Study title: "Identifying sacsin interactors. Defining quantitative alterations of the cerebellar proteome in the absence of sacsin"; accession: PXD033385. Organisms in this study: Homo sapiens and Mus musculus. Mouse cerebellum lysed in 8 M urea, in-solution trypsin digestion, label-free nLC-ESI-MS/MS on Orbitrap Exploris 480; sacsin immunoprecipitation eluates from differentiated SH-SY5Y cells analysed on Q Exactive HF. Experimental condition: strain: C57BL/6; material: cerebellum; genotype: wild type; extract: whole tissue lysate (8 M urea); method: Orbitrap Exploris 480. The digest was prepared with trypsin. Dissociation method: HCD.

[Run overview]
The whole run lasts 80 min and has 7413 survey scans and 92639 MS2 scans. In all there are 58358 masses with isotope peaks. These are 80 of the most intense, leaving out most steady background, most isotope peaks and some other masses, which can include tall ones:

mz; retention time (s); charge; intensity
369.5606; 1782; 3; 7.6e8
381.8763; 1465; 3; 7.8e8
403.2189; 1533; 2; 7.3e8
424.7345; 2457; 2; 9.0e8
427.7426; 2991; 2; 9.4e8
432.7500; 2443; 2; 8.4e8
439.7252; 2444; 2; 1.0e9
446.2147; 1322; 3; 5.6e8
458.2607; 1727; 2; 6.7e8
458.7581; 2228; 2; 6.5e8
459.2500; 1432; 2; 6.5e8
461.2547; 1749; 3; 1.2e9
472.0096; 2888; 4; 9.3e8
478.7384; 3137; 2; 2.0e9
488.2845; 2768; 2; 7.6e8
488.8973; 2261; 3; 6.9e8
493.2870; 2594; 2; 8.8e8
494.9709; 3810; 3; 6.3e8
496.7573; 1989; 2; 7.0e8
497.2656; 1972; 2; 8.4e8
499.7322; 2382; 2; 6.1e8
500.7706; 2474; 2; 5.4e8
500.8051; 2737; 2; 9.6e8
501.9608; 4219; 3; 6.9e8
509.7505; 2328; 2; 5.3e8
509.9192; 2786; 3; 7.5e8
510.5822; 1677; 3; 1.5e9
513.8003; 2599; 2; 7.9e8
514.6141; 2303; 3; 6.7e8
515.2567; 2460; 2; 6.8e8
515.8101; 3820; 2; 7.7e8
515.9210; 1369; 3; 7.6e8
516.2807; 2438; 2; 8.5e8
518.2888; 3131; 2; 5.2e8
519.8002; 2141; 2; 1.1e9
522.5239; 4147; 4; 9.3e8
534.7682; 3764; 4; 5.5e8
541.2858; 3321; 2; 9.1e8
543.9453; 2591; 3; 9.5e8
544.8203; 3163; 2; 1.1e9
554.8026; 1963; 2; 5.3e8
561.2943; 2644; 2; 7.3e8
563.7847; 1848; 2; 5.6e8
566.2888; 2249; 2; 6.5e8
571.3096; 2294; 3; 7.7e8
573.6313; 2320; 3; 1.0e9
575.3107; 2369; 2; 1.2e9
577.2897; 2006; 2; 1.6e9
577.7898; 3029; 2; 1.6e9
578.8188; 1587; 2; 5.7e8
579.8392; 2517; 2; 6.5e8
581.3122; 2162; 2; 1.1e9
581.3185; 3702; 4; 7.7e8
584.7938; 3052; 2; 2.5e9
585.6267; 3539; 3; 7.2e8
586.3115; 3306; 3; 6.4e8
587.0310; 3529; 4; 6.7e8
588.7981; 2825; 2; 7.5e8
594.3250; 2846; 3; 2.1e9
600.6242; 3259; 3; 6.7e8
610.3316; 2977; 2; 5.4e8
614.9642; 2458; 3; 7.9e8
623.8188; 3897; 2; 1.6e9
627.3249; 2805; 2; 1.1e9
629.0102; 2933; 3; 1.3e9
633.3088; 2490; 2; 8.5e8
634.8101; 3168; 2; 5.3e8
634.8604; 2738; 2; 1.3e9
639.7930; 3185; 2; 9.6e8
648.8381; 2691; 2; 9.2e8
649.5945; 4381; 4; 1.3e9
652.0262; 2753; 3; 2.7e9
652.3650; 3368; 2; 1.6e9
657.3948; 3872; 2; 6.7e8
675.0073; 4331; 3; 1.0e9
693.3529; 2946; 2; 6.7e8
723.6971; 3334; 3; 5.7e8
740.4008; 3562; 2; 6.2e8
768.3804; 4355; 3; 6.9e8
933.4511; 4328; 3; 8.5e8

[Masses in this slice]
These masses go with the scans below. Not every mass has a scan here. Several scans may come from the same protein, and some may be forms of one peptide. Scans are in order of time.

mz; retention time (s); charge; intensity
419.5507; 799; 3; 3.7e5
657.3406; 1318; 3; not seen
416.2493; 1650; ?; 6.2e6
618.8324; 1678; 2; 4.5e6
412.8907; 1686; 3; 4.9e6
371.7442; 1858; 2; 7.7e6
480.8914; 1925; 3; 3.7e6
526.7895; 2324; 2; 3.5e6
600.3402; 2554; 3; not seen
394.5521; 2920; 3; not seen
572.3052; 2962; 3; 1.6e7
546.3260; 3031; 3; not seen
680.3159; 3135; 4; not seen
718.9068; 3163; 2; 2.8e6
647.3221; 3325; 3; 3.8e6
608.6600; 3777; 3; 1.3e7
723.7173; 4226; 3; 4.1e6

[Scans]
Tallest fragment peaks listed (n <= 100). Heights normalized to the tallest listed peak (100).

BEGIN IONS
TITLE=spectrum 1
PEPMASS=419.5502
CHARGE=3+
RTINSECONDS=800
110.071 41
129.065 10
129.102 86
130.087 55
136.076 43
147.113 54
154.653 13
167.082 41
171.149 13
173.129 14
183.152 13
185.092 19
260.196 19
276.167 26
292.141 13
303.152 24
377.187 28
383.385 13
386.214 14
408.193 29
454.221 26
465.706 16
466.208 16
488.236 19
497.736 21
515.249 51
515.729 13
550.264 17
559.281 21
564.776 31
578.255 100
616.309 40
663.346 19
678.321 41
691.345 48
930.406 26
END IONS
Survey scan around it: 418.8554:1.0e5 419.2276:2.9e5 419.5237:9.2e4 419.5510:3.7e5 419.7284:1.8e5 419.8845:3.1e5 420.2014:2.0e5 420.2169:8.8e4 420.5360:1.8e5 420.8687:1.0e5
Ions assigned: 386.214 (y3); 678.321 (y5); 408.193 (y6++); 930.406 (y7); 465.706 (y7++); 564.776 (y9++); 110.071 (imm H); 136.076 (imm Y); 466.208 (y7++ isotope)
Hits:
* KVVDHYENPR (confidence 0.99)
From: Iron-sulfur cluster assembly enzyme ISCU (Iscu, Q9D7P6)

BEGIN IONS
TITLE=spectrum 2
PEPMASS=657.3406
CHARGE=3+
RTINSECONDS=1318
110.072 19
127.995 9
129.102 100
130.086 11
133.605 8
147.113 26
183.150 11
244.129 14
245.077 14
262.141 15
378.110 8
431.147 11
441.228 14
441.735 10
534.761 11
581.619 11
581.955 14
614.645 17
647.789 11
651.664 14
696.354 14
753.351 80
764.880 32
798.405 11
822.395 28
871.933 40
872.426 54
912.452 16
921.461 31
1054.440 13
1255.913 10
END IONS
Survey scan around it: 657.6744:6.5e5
Relative to scan 1, this peptide measures about 713.37 Da heavier. Shifted by that mass, divided by the ion's charge: scan 1's y6++ to 764.880 (y13++ here), y7++ to 822.395 (y14++ here), y9++ to 921.461 (y16++ here).
Ions assigned: 147.113 (y1); 262.141 (y2); 696.354 (y12++); 764.880 (y13++); 822.395 (y14++); 871.933 (y15++); 581.619 (y15+++); 921.461 (y16++); 614.645 (y16+++); 798.405 (b14++); 912.452 (b16++); 129.102 (y1-H2O); 130.086 (y1-NH3); 244.129 (y2-H2O); 651.664 (parent-NH3+++); 110.072 (imm H); 581.955 (y15+++ isotope)
Hits:
* KVVDHYENPRNVGSLDK (confidence 0.99)
From: Iron-sulfur cluster assembly enzyme ISCU (Iscu, Q9D7P6)

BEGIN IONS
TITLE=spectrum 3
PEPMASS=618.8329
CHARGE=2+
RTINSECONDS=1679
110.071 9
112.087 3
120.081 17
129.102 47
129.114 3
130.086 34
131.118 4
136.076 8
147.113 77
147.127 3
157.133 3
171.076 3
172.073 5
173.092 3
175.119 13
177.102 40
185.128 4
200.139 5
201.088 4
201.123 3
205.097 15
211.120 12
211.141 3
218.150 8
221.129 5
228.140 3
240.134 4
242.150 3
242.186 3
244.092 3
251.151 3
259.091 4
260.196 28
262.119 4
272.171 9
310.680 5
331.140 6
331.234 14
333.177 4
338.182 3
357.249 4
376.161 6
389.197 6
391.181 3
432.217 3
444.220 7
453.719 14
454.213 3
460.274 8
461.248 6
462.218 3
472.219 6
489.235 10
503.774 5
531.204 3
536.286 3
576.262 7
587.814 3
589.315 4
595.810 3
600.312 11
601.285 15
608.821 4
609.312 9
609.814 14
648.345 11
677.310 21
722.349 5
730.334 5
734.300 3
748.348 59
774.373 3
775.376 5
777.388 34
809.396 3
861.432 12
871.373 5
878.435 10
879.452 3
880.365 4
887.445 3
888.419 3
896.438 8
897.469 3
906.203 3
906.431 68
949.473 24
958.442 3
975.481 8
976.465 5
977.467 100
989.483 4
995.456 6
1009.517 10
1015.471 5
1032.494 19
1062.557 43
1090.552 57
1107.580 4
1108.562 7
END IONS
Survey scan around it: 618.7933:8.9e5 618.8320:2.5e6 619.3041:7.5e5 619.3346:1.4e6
Ions assigned: 147.113 (y1); 260.196 (y2); 331.234 (y3); 460.274 (y4); 589.315 (y5); 809.396 (y7); 896.438 (y8); 1009.517 (y9); 648.345 (b6); 777.388 (b7); 389.197 (b7++); 906.431 (b8); 453.719 (b8++); 977.467 (b9); 489.235 (b9++); 1090.552 (b10); 129.102 (y1-H2O); 130.086 (y1-NH3); 242.186 (y2-H2O); 211.120 (b2-NH3); 888.419 (b8-H2O); 878.435 (a8); 949.473 (a9); 1062.557 (a10); 157.133 (internal AL-CO); 173.092 (internal EA-CO); 185.128 (internal AL); 201.088 (internal EA); 201.123 (internal LS); 259.091 (internal EE); 112.087 (imm R-NH3); 129.114 (imm R); 136.076 (imm Y)
Hits:
* ARLSGYEEALK (confidence 0.99)
From: Cytoskeleton-associated protein 5 (Ckap5, A2AGT5)
Likely interfering peptide: GFGNIATNEDAK (2+), giving 205.097 (b2); 218.150 (y2); 262.119 (b3); 333.177 (y3); 376.161 (b4); 462.218 (y4); 576.262 (y5); 677.310 (y6); 748.348 (y7); 775.376 (b8); 861.432 (y8); 1032.494 (y10)

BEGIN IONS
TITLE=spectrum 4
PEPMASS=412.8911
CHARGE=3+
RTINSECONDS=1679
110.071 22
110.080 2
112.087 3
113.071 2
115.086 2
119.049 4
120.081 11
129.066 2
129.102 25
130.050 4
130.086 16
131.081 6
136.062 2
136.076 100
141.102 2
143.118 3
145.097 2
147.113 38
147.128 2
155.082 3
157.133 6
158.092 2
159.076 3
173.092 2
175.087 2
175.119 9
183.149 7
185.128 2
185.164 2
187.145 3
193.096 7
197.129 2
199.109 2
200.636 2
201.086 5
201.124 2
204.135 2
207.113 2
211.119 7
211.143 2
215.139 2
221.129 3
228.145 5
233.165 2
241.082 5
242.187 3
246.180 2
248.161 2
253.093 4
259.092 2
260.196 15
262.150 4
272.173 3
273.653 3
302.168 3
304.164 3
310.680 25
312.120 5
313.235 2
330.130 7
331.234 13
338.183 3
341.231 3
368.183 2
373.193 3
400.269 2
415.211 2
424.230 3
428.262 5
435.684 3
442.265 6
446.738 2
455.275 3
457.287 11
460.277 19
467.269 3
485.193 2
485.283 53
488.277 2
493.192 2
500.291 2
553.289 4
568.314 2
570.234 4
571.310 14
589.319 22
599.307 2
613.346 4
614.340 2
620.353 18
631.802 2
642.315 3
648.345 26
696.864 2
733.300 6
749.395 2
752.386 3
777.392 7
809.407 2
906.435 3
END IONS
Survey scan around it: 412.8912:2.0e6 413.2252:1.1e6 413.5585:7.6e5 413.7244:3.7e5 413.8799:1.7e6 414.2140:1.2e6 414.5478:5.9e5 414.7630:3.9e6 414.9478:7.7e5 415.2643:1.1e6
Same neutral mass as scan 3, in a different charge state and at about the same time. The peaks in common include that scan's b7, b8, y1, y2, y3, y4, y5 and y7.
Ions assigned: 147.113 (y1); 260.196 (y2); 331.234 (y3); 460.277 (y4); 589.319 (y5); 752.386 (y6); 809.407 (y7); 228.145 (b2); 341.231 (b3); 428.262 (b4); 485.283 (b5); 648.345 (b6); 777.392 (b7); 906.435 (b8); 129.102 (y1-H2O); 130.086 (y1-NH3); 242.187 (y2-H2O); 442.265 (y4-H2O); 571.310 (y5-H2O); 368.183 (y6-NH3++); 211.119 (b2-NH3); 467.269 (b5-H2O); 313.235 (a3); 400.269 (a4); 457.287 (a5); 620.353 (a6); 749.395 (a7); 157.133 (internal AL-CO); 173.092 (internal EA-CO); 185.128 (internal AL); 201.086 (internal EA); 201.124 (internal LS); 241.082 (internal EE-H2O); 259.092 (internal EE); 312.120 (internal EEA-H2O); 330.130 (internal EEA); 493.192 (internal YEEA); 112.087 (imm R-NH3); 136.076 (imm Y)
Hits:
* ARLSGYEEALK (confidence 0.99)
From: Cytoskeleton-associated protein 5 (Ckap5, A2AGT5)

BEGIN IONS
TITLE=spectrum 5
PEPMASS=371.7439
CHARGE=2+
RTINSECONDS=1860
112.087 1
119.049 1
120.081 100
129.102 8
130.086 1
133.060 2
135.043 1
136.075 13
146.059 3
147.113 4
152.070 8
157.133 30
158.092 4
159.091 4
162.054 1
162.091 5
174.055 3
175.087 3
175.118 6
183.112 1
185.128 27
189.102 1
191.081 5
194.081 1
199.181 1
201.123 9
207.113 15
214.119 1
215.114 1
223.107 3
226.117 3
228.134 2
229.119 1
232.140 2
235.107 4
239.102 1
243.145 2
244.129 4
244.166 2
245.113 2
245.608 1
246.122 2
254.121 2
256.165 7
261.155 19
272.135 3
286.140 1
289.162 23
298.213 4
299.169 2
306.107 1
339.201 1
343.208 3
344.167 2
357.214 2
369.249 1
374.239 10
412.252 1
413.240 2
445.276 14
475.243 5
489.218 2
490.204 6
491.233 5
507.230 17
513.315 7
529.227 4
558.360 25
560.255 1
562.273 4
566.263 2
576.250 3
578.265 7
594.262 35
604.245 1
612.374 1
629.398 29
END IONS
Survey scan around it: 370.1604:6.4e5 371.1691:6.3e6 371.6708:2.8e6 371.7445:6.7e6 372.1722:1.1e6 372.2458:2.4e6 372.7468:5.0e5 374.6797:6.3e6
Ions assigned: 147.113 (y1); 261.155 (y2); 374.239 (y3); 445.276 (y4); 558.360 (y5); 629.398 (y6); 185.128 (b2); 298.213 (b3); 369.249 (b4); 129.102 (y1-H2O); 130.086 (y1-NH3); 243.145 (y2-H2O); 244.129 (y2-NH3); 357.214 (y3-NH3); 612.374 (y6-NH3); 157.133 (a2); 256.165 (internal ALA); 299.169 (internal ALN); 412.252 (internal LALN)
Hits:
* IALALNK (confidence 0.70)
* LALALNK (confidence 0.30)
From: Protein transport protein Sec31A (Sec31a, Q3UPL0) (or a close relative)

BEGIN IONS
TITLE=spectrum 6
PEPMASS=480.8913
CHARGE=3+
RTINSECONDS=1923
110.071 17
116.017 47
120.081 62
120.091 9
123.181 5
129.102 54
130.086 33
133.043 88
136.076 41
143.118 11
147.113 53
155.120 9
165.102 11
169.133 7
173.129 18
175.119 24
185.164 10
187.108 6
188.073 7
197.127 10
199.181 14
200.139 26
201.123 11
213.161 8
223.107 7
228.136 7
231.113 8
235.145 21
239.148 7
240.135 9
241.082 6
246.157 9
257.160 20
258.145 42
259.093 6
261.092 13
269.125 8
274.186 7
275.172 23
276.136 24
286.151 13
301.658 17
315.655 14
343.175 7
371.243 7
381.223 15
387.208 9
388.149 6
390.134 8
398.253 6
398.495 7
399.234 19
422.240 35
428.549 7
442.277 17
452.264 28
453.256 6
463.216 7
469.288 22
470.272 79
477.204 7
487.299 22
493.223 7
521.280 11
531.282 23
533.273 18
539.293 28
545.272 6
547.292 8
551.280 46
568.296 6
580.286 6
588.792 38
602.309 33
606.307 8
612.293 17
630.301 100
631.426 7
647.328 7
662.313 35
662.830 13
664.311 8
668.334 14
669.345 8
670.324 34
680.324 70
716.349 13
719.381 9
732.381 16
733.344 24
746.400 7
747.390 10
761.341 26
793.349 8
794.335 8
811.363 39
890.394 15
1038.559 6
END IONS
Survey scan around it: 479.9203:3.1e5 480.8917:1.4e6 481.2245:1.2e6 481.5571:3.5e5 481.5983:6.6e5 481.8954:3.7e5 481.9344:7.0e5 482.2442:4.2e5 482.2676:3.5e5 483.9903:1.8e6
Ions assigned: 147.113 (y1); 275.172 (y2); 422.240 (y3); 551.280 (y4); 680.324 (y5); 811.363 (y6); 286.151 (b2); 399.234 (b3); 470.272 (b4); 630.301 (b5); 315.655 (b5++); 761.341 (b6); 129.102 (y1-H2O); 130.086 (y1-NH3); 257.160 (y2-H2O); 258.145 (y2-NH3); 533.273 (y4-H2O); 662.313 (y5-H2O); 793.349 (y6-H2O); 794.335 (y6-NH3); 269.125 (b2-NH3); 381.223 (b3-H2O); 452.264 (b4-H2O); 612.293 (b5-H2O); 371.243 (a3); 442.277 (a4); 602.309 (a5); 733.344 (a6); 241.082 (internal EE-H2O); 259.093 (internal EE); 261.092 (internal ME); 276.136 (internal FQ); 390.134 (internal MEE); 120.081 (imm F); 133.043 (imm C(cam))
Hits:
* ERLAC[Carbamidomethyl]MEEFQK (confidence 0.99)
From: Cytoskeleton-associated protein 5 (Ckap5, A2AGT5)

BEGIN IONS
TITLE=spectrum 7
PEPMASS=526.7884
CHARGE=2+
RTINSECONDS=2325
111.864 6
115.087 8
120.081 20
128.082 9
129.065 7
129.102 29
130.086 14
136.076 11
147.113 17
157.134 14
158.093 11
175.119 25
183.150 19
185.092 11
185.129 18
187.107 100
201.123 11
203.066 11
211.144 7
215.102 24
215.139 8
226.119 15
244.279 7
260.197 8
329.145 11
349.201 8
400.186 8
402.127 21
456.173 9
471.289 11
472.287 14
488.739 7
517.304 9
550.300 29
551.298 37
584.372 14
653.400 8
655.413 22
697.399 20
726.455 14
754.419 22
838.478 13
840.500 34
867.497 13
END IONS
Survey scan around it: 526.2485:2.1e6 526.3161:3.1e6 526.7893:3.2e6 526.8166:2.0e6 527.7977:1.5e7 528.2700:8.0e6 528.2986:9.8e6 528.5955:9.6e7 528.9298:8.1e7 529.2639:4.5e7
Ions assigned: no ion series assigned
Hits: none found

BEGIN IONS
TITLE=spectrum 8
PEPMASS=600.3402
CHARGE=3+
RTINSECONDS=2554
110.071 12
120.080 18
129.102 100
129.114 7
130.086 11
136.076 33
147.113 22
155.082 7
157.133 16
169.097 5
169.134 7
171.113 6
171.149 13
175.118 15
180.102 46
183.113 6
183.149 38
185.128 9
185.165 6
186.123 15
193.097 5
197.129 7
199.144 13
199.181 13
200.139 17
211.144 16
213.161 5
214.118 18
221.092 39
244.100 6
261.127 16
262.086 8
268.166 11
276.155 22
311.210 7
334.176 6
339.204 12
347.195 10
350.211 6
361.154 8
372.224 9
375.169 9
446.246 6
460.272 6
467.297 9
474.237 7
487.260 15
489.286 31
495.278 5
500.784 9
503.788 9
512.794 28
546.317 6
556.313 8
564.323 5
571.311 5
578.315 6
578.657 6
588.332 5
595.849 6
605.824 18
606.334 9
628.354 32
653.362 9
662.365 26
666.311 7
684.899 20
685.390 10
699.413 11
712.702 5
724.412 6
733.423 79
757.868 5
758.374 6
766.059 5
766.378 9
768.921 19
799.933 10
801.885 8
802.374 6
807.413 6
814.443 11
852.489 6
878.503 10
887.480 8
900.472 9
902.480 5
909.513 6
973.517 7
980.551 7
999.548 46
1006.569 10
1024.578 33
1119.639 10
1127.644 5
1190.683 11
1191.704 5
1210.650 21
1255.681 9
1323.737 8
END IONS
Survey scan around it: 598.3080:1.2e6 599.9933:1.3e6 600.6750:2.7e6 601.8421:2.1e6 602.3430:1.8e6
Ions assigned: 276.155 (y2); 347.195 (y3); 460.272 (y4); 588.332 (y5); 902.480 (y8); 999.548 (y9); 1127.644 (y10); 564.323 (y10++); 1255.681 (y12); 628.354 (y12++); 684.899 (y13++); 733.423 (y14++); 489.286 (y14+++); 221.092 (b2); 334.176 (b3); 606.334 (b12++); 571.311 (y5-NH3); 724.412 (y14-H2O++); 980.551 (b10-H2O); 193.097 (a2); 268.166 (internal GIP); 339.204 (internal PIGA); 467.297 (internal PIGAK); 653.362 (internal PTNVQL); 136.076 (imm Y)
Hits:
* YGIPIGAKPTNVQLAKE (confidence 0.99)
From: von Willebrand factor A domain-containing protein 8 (Vwa8, Q8CC88)

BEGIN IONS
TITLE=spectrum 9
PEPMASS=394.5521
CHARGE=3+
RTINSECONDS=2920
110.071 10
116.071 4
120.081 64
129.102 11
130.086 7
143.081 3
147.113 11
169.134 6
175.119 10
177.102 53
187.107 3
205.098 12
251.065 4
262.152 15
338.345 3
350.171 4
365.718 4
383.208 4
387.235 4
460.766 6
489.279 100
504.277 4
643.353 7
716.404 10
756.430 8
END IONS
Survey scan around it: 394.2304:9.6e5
Ions assigned: 175.119 (y1); 262.152 (y2); 504.277 (y4); 387.235 (y6++); 460.766 (y7++); 489.279 (y8++); 205.098 (b2); 643.353 (y5-NH3); 756.430 (y6-NH3); 177.102 (a2); 120.081 (imm F)
Hits:
* GFGFIRLESR (confidence 0.99)
From: Paraspeckle component 1 (Pspc1, Q8R326)

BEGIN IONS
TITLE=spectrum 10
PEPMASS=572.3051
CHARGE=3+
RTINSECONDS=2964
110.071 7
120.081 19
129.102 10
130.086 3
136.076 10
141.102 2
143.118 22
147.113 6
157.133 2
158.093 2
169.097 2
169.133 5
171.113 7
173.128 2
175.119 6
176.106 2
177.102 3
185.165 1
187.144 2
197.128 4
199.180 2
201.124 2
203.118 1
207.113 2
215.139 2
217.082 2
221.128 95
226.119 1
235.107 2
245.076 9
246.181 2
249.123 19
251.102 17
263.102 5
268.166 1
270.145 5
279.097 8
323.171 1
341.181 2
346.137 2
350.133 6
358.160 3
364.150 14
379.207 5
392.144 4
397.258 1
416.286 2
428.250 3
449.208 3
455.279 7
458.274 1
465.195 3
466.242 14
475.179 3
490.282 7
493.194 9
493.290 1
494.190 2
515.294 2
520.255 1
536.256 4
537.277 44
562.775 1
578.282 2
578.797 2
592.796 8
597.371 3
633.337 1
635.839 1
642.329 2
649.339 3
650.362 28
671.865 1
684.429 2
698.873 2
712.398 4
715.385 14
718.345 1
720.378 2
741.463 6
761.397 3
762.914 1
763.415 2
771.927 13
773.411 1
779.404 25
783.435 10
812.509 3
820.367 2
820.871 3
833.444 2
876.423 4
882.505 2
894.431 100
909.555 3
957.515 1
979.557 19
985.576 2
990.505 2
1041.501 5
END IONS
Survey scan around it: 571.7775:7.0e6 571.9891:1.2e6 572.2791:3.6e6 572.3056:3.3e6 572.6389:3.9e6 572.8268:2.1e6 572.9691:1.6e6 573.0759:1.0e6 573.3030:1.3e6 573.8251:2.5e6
Ions assigned: 147.113 (y1); 397.258 (y3); 597.371 (y5); 712.398 (y6); 783.435 (y7); 882.505 (y8); 979.557 (y9); 490.282 (y9++); 279.097 (b2); 350.133 (b3); 129.102 (y1-H2O); 130.086 (y1-NH3); 718.345 (b7-H2O); 251.102 (a2); 110.071 (imm H); 136.076 (imm Y)
Hits:
* DYAVSTVPVADSLHLK (confidence 0.90)
From: N(G),N(G)-dimethylarginine dimethylaminohydrolase 1 (Ddah1, Q9CWS0)
Likely interfering peptide: TFDEIASGFR (2+), giving 175.119 (y1); 249.123 (b2); 364.150 (b3); 379.207 (y3); 466.242 (y4); 493.194 (b4); 537.277 (y5); 650.362 (y6); 779.404 (y7); 894.431 (y8); 1041.501 (y9)

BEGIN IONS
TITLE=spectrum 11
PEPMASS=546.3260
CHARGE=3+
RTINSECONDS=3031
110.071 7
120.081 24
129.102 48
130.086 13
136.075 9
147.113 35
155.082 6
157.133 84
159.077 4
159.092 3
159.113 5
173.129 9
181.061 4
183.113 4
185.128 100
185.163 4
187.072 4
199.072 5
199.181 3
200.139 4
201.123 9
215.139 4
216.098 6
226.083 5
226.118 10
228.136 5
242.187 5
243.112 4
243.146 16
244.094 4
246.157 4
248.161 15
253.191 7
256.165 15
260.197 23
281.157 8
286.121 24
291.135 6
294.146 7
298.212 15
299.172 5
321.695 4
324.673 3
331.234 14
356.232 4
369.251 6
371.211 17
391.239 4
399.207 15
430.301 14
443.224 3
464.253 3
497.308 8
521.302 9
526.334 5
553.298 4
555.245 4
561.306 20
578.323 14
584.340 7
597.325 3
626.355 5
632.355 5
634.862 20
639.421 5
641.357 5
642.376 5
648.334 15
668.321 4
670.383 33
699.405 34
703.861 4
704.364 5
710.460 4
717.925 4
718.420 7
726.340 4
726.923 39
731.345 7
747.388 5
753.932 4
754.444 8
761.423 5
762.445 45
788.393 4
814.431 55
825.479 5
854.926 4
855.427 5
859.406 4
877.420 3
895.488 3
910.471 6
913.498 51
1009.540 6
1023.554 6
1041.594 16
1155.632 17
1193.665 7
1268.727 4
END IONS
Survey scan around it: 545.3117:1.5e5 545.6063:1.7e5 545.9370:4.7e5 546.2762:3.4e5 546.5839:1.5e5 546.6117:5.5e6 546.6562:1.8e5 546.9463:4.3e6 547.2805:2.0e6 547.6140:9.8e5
Ions assigned: 147.113 (y1); 260.197 (y2); 331.234 (y3); 430.301 (y4); 642.376 (y6); 321.695 (y6++); 699.405 (y7); 814.431 (y8); 913.498 (y9); 1041.594 (y10); 521.302 (y10++); 1155.632 (y11); 578.323 (y11++); 1268.727 (y12); 634.862 (y12++); 670.383 (y13++); 726.923 (y14++); 762.445 (y15++); 185.128 (b2); 298.212 (b3); 369.251 (b4); 129.102 (y1-H2O); 130.086 (y1-NH3); 242.187 (y2-H2O); 399.207 (y8-NH3++); 895.488 (y9-H2O); 626.355 (y12-NH3++); 717.925 (y14-H2O++); 753.932 (y15-NH3++); 157.133 (a2); 155.082 (internal GP); 200.139 (internal LN-CO); 228.136 (internal LN); 243.146 (internal NK); 256.165 (internal ALA); 299.172 (internal ALN); 356.232 (internal LNK)
Hits:
* IALALNKVDGPDVALK (confidence 0.99)
From: Protein transport protein Sec31A (Sec31a, Q3UPL0)

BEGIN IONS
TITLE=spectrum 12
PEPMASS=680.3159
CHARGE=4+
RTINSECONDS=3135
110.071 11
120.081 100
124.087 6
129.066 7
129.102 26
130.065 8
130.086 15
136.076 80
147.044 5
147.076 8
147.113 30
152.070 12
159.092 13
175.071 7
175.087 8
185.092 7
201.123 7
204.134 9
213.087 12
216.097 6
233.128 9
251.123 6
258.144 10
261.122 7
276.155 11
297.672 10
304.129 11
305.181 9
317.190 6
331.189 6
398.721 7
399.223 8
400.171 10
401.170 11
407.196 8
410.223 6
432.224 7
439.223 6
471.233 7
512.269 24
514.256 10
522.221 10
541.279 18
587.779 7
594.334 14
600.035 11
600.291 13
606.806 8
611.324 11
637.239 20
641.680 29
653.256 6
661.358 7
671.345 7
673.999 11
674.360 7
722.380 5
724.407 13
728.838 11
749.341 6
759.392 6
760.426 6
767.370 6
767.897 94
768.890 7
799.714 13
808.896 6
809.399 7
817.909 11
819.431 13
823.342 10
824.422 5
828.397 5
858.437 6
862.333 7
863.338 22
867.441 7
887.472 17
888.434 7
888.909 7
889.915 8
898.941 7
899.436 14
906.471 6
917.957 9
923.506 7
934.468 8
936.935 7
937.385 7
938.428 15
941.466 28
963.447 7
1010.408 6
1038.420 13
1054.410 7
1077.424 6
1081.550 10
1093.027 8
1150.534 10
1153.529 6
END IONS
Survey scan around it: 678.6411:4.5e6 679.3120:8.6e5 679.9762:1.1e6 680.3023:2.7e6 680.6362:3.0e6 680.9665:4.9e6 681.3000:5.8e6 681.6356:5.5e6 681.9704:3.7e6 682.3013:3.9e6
Ions assigned: 147.113 (y1); 276.155 (y2); 439.223 (y3); 941.466 (y7); 471.233 (y7++); 1153.529 (y9); 767.897 (y12++); 512.269 (y12+++); 898.941 (y14++); 934.468 (y15++); 1093.027 (y18++); 1150.534 (y19++); 767.370 (y19+++); 799.714 (y20+++); 600.035 (y20++++); 175.071 (b2); 129.102 (y1-H2O); 130.086 (y1-NH3); 258.144 (y2-H2O); 759.392 (y12-NH3++); 304.129 (b3-H2O); 147.076 (a2); 185.092 (internal PD-CO); 213.087 (internal PD); 233.128 (internal PY-CO); 261.122 (internal PY); 401.170 (internal PDST); 594.334 (internal PRKPD); 120.081 (imm F); 136.076 (imm Y); 600.291 (y20++++ isotope); 899.436 (y14++ isotope)
Hits:
* SSFPDSTEAFDPRKPDPYELYEK (confidence 0.99)
From: Membrane-associated guanylate kinase, WW and PDZ domain-containing protein 2 (Magi2, Q9WVQ1)

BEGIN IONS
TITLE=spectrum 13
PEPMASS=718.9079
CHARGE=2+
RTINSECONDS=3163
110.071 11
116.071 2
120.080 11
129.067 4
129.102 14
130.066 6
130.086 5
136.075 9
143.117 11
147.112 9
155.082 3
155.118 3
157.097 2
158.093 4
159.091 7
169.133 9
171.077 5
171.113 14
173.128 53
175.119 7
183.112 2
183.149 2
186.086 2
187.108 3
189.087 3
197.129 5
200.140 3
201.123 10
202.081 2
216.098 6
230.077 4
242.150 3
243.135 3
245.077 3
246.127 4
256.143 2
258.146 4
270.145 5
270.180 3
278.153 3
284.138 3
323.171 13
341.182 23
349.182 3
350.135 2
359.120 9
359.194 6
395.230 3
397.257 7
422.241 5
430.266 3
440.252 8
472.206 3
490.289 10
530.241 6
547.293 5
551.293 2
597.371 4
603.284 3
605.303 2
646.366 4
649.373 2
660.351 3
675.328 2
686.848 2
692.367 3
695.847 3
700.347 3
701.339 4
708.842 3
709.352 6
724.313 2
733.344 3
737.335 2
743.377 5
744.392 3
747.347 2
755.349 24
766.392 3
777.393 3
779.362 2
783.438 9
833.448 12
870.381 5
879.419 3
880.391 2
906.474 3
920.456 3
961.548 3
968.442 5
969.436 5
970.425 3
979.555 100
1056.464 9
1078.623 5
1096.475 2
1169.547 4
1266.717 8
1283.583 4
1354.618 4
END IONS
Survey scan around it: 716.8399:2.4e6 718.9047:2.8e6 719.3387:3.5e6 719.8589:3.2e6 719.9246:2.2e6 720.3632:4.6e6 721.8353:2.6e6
Against scan 10, the neutral mass is about 278.09 Da lighter. The peaks in common include scan 10's y1, y3, y5, y7, y9 and y9++.
Ions assigned: 147.112 (y1); 397.257 (y3); 597.371 (y5); 783.438 (y7); 979.555 (y9); 490.289 (y9++); 1078.623 (y10); 1266.717 (y12); 171.113 (b2); 258.146 (b3); 359.194 (b4); 129.102 (y1-H2O); 130.086 (y1-NH3); 961.548 (y9-H2O); 341.182 (b4-H2O); 440.252 (b5-H2O); 143.117 (a2); 110.071 (imm H)
Hits:
* AVSTVPVADSLHLK (confidence 0.99)
From: N(G),N(G)-dimethylarginine dimethylaminohydrolase 1 (Ddah1, Q9CWS0)

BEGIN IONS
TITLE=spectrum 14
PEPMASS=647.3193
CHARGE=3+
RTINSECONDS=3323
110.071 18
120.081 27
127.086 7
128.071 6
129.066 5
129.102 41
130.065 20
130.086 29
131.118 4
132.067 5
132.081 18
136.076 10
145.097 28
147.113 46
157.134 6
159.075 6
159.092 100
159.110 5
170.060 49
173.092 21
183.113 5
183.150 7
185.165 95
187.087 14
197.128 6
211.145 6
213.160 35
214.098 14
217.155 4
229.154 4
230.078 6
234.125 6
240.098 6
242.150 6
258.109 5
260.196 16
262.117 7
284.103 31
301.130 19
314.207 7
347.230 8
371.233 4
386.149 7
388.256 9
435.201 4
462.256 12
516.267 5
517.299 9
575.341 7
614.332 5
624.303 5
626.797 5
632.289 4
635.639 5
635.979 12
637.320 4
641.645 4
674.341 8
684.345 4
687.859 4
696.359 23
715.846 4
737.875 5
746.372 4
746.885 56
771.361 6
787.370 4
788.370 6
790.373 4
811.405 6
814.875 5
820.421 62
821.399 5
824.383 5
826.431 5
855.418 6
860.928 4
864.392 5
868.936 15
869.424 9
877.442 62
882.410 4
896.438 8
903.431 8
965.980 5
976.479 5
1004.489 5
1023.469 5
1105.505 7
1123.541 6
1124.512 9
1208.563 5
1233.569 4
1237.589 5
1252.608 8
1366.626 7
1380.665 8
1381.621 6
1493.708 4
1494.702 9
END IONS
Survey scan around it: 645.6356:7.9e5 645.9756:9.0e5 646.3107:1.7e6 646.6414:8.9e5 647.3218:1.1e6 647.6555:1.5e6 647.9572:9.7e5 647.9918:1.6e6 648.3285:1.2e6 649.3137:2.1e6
Ions assigned: 147.113 (y1); 260.196 (y2); 388.256 (y3); 517.299 (y4); 696.359 (y11++); 746.885 (y12++); 820.421 (y13++); 877.442 (y14++); 301.130 (b2); 129.102 (y1-H2O); 130.086 (y1-NH3); 371.233 (y3-NH3); 637.320 (y10-NH3++); 737.875 (y12-H2O++); 811.405 (y13-H2O++); 868.936 (y14-NH3++); 284.103 (b2-NH3); 632.289 (b5-H2O); 641.645 (parent-NH3+++); 234.125 (internal NF-CO); 240.098 (internal EQ-H2O); 242.150 (internal QL); 258.109 (internal EQ); 262.117 (internal NF); 120.081 (imm F); 136.076 (imm Y); 159.092 (imm W)
Hits:
* WNFTTPRDEYIEQLK (confidence 0.90)
From: Cytoskeleton-associated protein 5 (Ckap5, A2AGT5)

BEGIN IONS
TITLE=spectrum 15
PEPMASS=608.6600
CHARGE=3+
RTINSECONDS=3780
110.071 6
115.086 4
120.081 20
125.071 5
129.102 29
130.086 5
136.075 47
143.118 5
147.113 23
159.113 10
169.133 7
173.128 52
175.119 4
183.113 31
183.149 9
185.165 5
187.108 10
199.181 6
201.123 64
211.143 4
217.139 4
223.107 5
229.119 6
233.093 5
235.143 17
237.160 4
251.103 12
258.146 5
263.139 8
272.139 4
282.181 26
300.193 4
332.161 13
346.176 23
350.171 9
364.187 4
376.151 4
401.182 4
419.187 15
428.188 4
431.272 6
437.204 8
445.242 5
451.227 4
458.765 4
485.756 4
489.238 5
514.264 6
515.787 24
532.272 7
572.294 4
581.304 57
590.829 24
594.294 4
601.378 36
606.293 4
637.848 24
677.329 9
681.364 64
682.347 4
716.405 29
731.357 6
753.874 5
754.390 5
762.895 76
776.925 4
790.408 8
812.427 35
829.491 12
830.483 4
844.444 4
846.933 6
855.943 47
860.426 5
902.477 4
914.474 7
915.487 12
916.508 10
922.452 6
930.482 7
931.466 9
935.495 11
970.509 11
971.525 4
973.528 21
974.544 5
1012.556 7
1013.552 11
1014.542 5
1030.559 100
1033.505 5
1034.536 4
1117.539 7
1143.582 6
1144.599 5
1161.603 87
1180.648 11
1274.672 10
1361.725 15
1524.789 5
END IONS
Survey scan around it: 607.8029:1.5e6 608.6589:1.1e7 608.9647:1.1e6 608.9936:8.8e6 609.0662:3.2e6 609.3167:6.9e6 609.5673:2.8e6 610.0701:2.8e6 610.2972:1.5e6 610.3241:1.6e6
Ions assigned: 147.113 (y1); 431.272 (y3); 601.378 (y5); 716.405 (y6); 829.491 (y7); 916.508 (y8); 458.765 (y8++); 973.528 (y9); 1030.559 (y10); 515.787 (y10++); 1161.603 (y11); 581.304 (y11++); 1274.672 (y12); 637.848 (y12++); 1361.725 (y13); 681.364 (y13++); 1524.789 (y14); 762.895 (y14++); 812.427 (y15++); 855.943 (y16++); 201.123 (b2); 300.193 (b3); 129.102 (y1-H2O); 130.086 (y1-NH3); 258.146 (y2-NH3); 1012.556 (y10-H2O); 1013.552 (y10-NH3); 1143.582 (y11-H2O); 572.294 (y11-H2O++); 754.390 (y14-NH3++); 846.933 (y16-H2O++); 183.113 (b2-H2O); 282.181 (b3-H2O); 445.242 (b4-H2O); 532.272 (b5-H2O); 173.128 (a2); 223.107 (internal YS-CO); 229.119 (internal ID); 233.093 (internal YS-H2O); 235.143 (internal VY-CO); 251.103 (internal YS); 263.139 (internal VY); 332.161 (internal SIM); 346.176 (internal YSI-H2O); 350.171 (internal SVY); 364.187 (internal YSI); 437.204 (internal SVYS); 136.075 (imm Y)
Hits:
* ISVYSIMGGSIDGLRQK (confidence 0.99)
From: Protein transport protein Sec31A (Sec31a, Q3UPL0)
Likely interfering peptide: VSHALAEGLGVIAC[Carbamidomethyl]IGEK (3+), giving 187.108 (b2); 606.293 (y5); 677.329 (y6); 790.408 (y7); 935.495 (b10)

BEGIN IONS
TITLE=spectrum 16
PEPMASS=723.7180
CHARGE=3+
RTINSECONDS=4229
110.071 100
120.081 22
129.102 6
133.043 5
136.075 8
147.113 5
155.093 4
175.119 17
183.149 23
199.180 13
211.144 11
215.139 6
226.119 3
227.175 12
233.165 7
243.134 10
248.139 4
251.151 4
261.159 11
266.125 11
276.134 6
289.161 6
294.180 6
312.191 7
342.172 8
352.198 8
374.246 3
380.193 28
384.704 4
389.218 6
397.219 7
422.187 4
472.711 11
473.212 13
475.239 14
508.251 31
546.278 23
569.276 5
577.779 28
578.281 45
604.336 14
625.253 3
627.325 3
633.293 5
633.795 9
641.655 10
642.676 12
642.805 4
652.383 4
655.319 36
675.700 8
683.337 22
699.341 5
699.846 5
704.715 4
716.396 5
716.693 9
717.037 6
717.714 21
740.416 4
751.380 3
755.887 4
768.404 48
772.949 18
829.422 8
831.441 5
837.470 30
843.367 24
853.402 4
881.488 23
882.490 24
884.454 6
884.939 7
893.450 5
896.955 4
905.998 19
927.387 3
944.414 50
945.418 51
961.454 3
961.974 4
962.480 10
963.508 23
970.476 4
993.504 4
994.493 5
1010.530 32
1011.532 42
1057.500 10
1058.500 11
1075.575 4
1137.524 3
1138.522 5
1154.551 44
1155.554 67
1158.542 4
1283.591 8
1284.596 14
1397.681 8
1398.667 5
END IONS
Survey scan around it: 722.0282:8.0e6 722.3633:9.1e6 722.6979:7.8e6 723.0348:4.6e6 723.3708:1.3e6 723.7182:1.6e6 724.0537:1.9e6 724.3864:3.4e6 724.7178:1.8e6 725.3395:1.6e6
Ions assigned: 175.119 (y1); 397.219 (y6++); 652.383 (y10++); 716.396 (y11++); 772.949 (y12++); 837.470 (y13++); 905.998 (y14++); 963.508 (y15++); 642.676 (y15+++); 675.700 (y16+++); 704.715 (y17+++); 625.253 (b6); 226.119 (b3-H2O); 717.714 (parent-H2O+++); 110.071 (imm H); 136.075 (imm Y)
Hits:
* GSVDHELQQIIRDNLYLR (confidence 0.90)
From: Membrane-associated guanylate kinase, WW and PDZ domain-containing protein 2 (Magi2, Q9WVQ1)

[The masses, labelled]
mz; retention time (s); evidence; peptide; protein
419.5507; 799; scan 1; KVVDHYENPR; Iscu
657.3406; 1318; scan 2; KVVDHYENPRNVGSLDK; Iscu
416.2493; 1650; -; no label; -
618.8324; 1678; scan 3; ARLSGYEEALK; Ckap5
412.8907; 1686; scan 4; ARLSGYEEALK; Ckap5
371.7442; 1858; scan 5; IALALNK (I or L uncertain); Sec31a (or a close relative)
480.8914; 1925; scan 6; ERLAC[Carbamidomethyl]MEEFQK; Ckap5
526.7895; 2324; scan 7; no label; -
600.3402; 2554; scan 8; YGIPIGAKPTNVQLAKE; Vwa8
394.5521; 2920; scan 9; GFGFIRLESR; Pspc1
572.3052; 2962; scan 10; DYAVSTVPVADSLHLK; Ddah1
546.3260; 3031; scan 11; IALALNKVDGPDVALK; Sec31a
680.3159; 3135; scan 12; SSFPDSTEAFDPRKPDPYELYEK; Magi2
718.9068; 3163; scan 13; AVSTVPVADSLHLK; Ddah1
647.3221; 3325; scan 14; WNFTTPRDEYIEQLK; Ckap5
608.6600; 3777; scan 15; ISVYSIMGGSIDGLRQK; Sec31a
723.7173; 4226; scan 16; GSVDHELQQIIRDNLYLR; Magi2

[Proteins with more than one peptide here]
- Scans 1 and 2: 2 peptides of Iron-sulfur cluster assembly enzyme ISCU (Iscu, Q9D7P6). These scans cover residues 39-55 of its 168 residues.
- Scans 3, 4, 6 and 14: 3 peptides of Cytoskeleton-associated protein 5 (Ckap5, A2AGT5). These scans cover residues 23-33, 615-625 and 1183-1197 of its 2032 residues.
- Scans 5, 11 and 15: 3 peptides of Protein transport protein Sec31A (Sec31a, Q3UPL0). These scans cover residues 328-344 and 503-518 of its 1230 residues. 1 of the peptides could also come from a close relative.
- Scans 10 and 13: 2 peptides of N(G),N(G)-dimethylarginine dimethylaminohydrolase 1 (Ddah1, Q9CWS0). These scans cover residues 160-175 of its 285 residues.
- Scans 12 and 16: 2 peptides of Membrane-associated guanylate kinase, WW and PDZ domain-containing protein 2 (Magi2, Q9WVQ1). These scans cover residues 119-136 and 725-747 of its 1275 residues.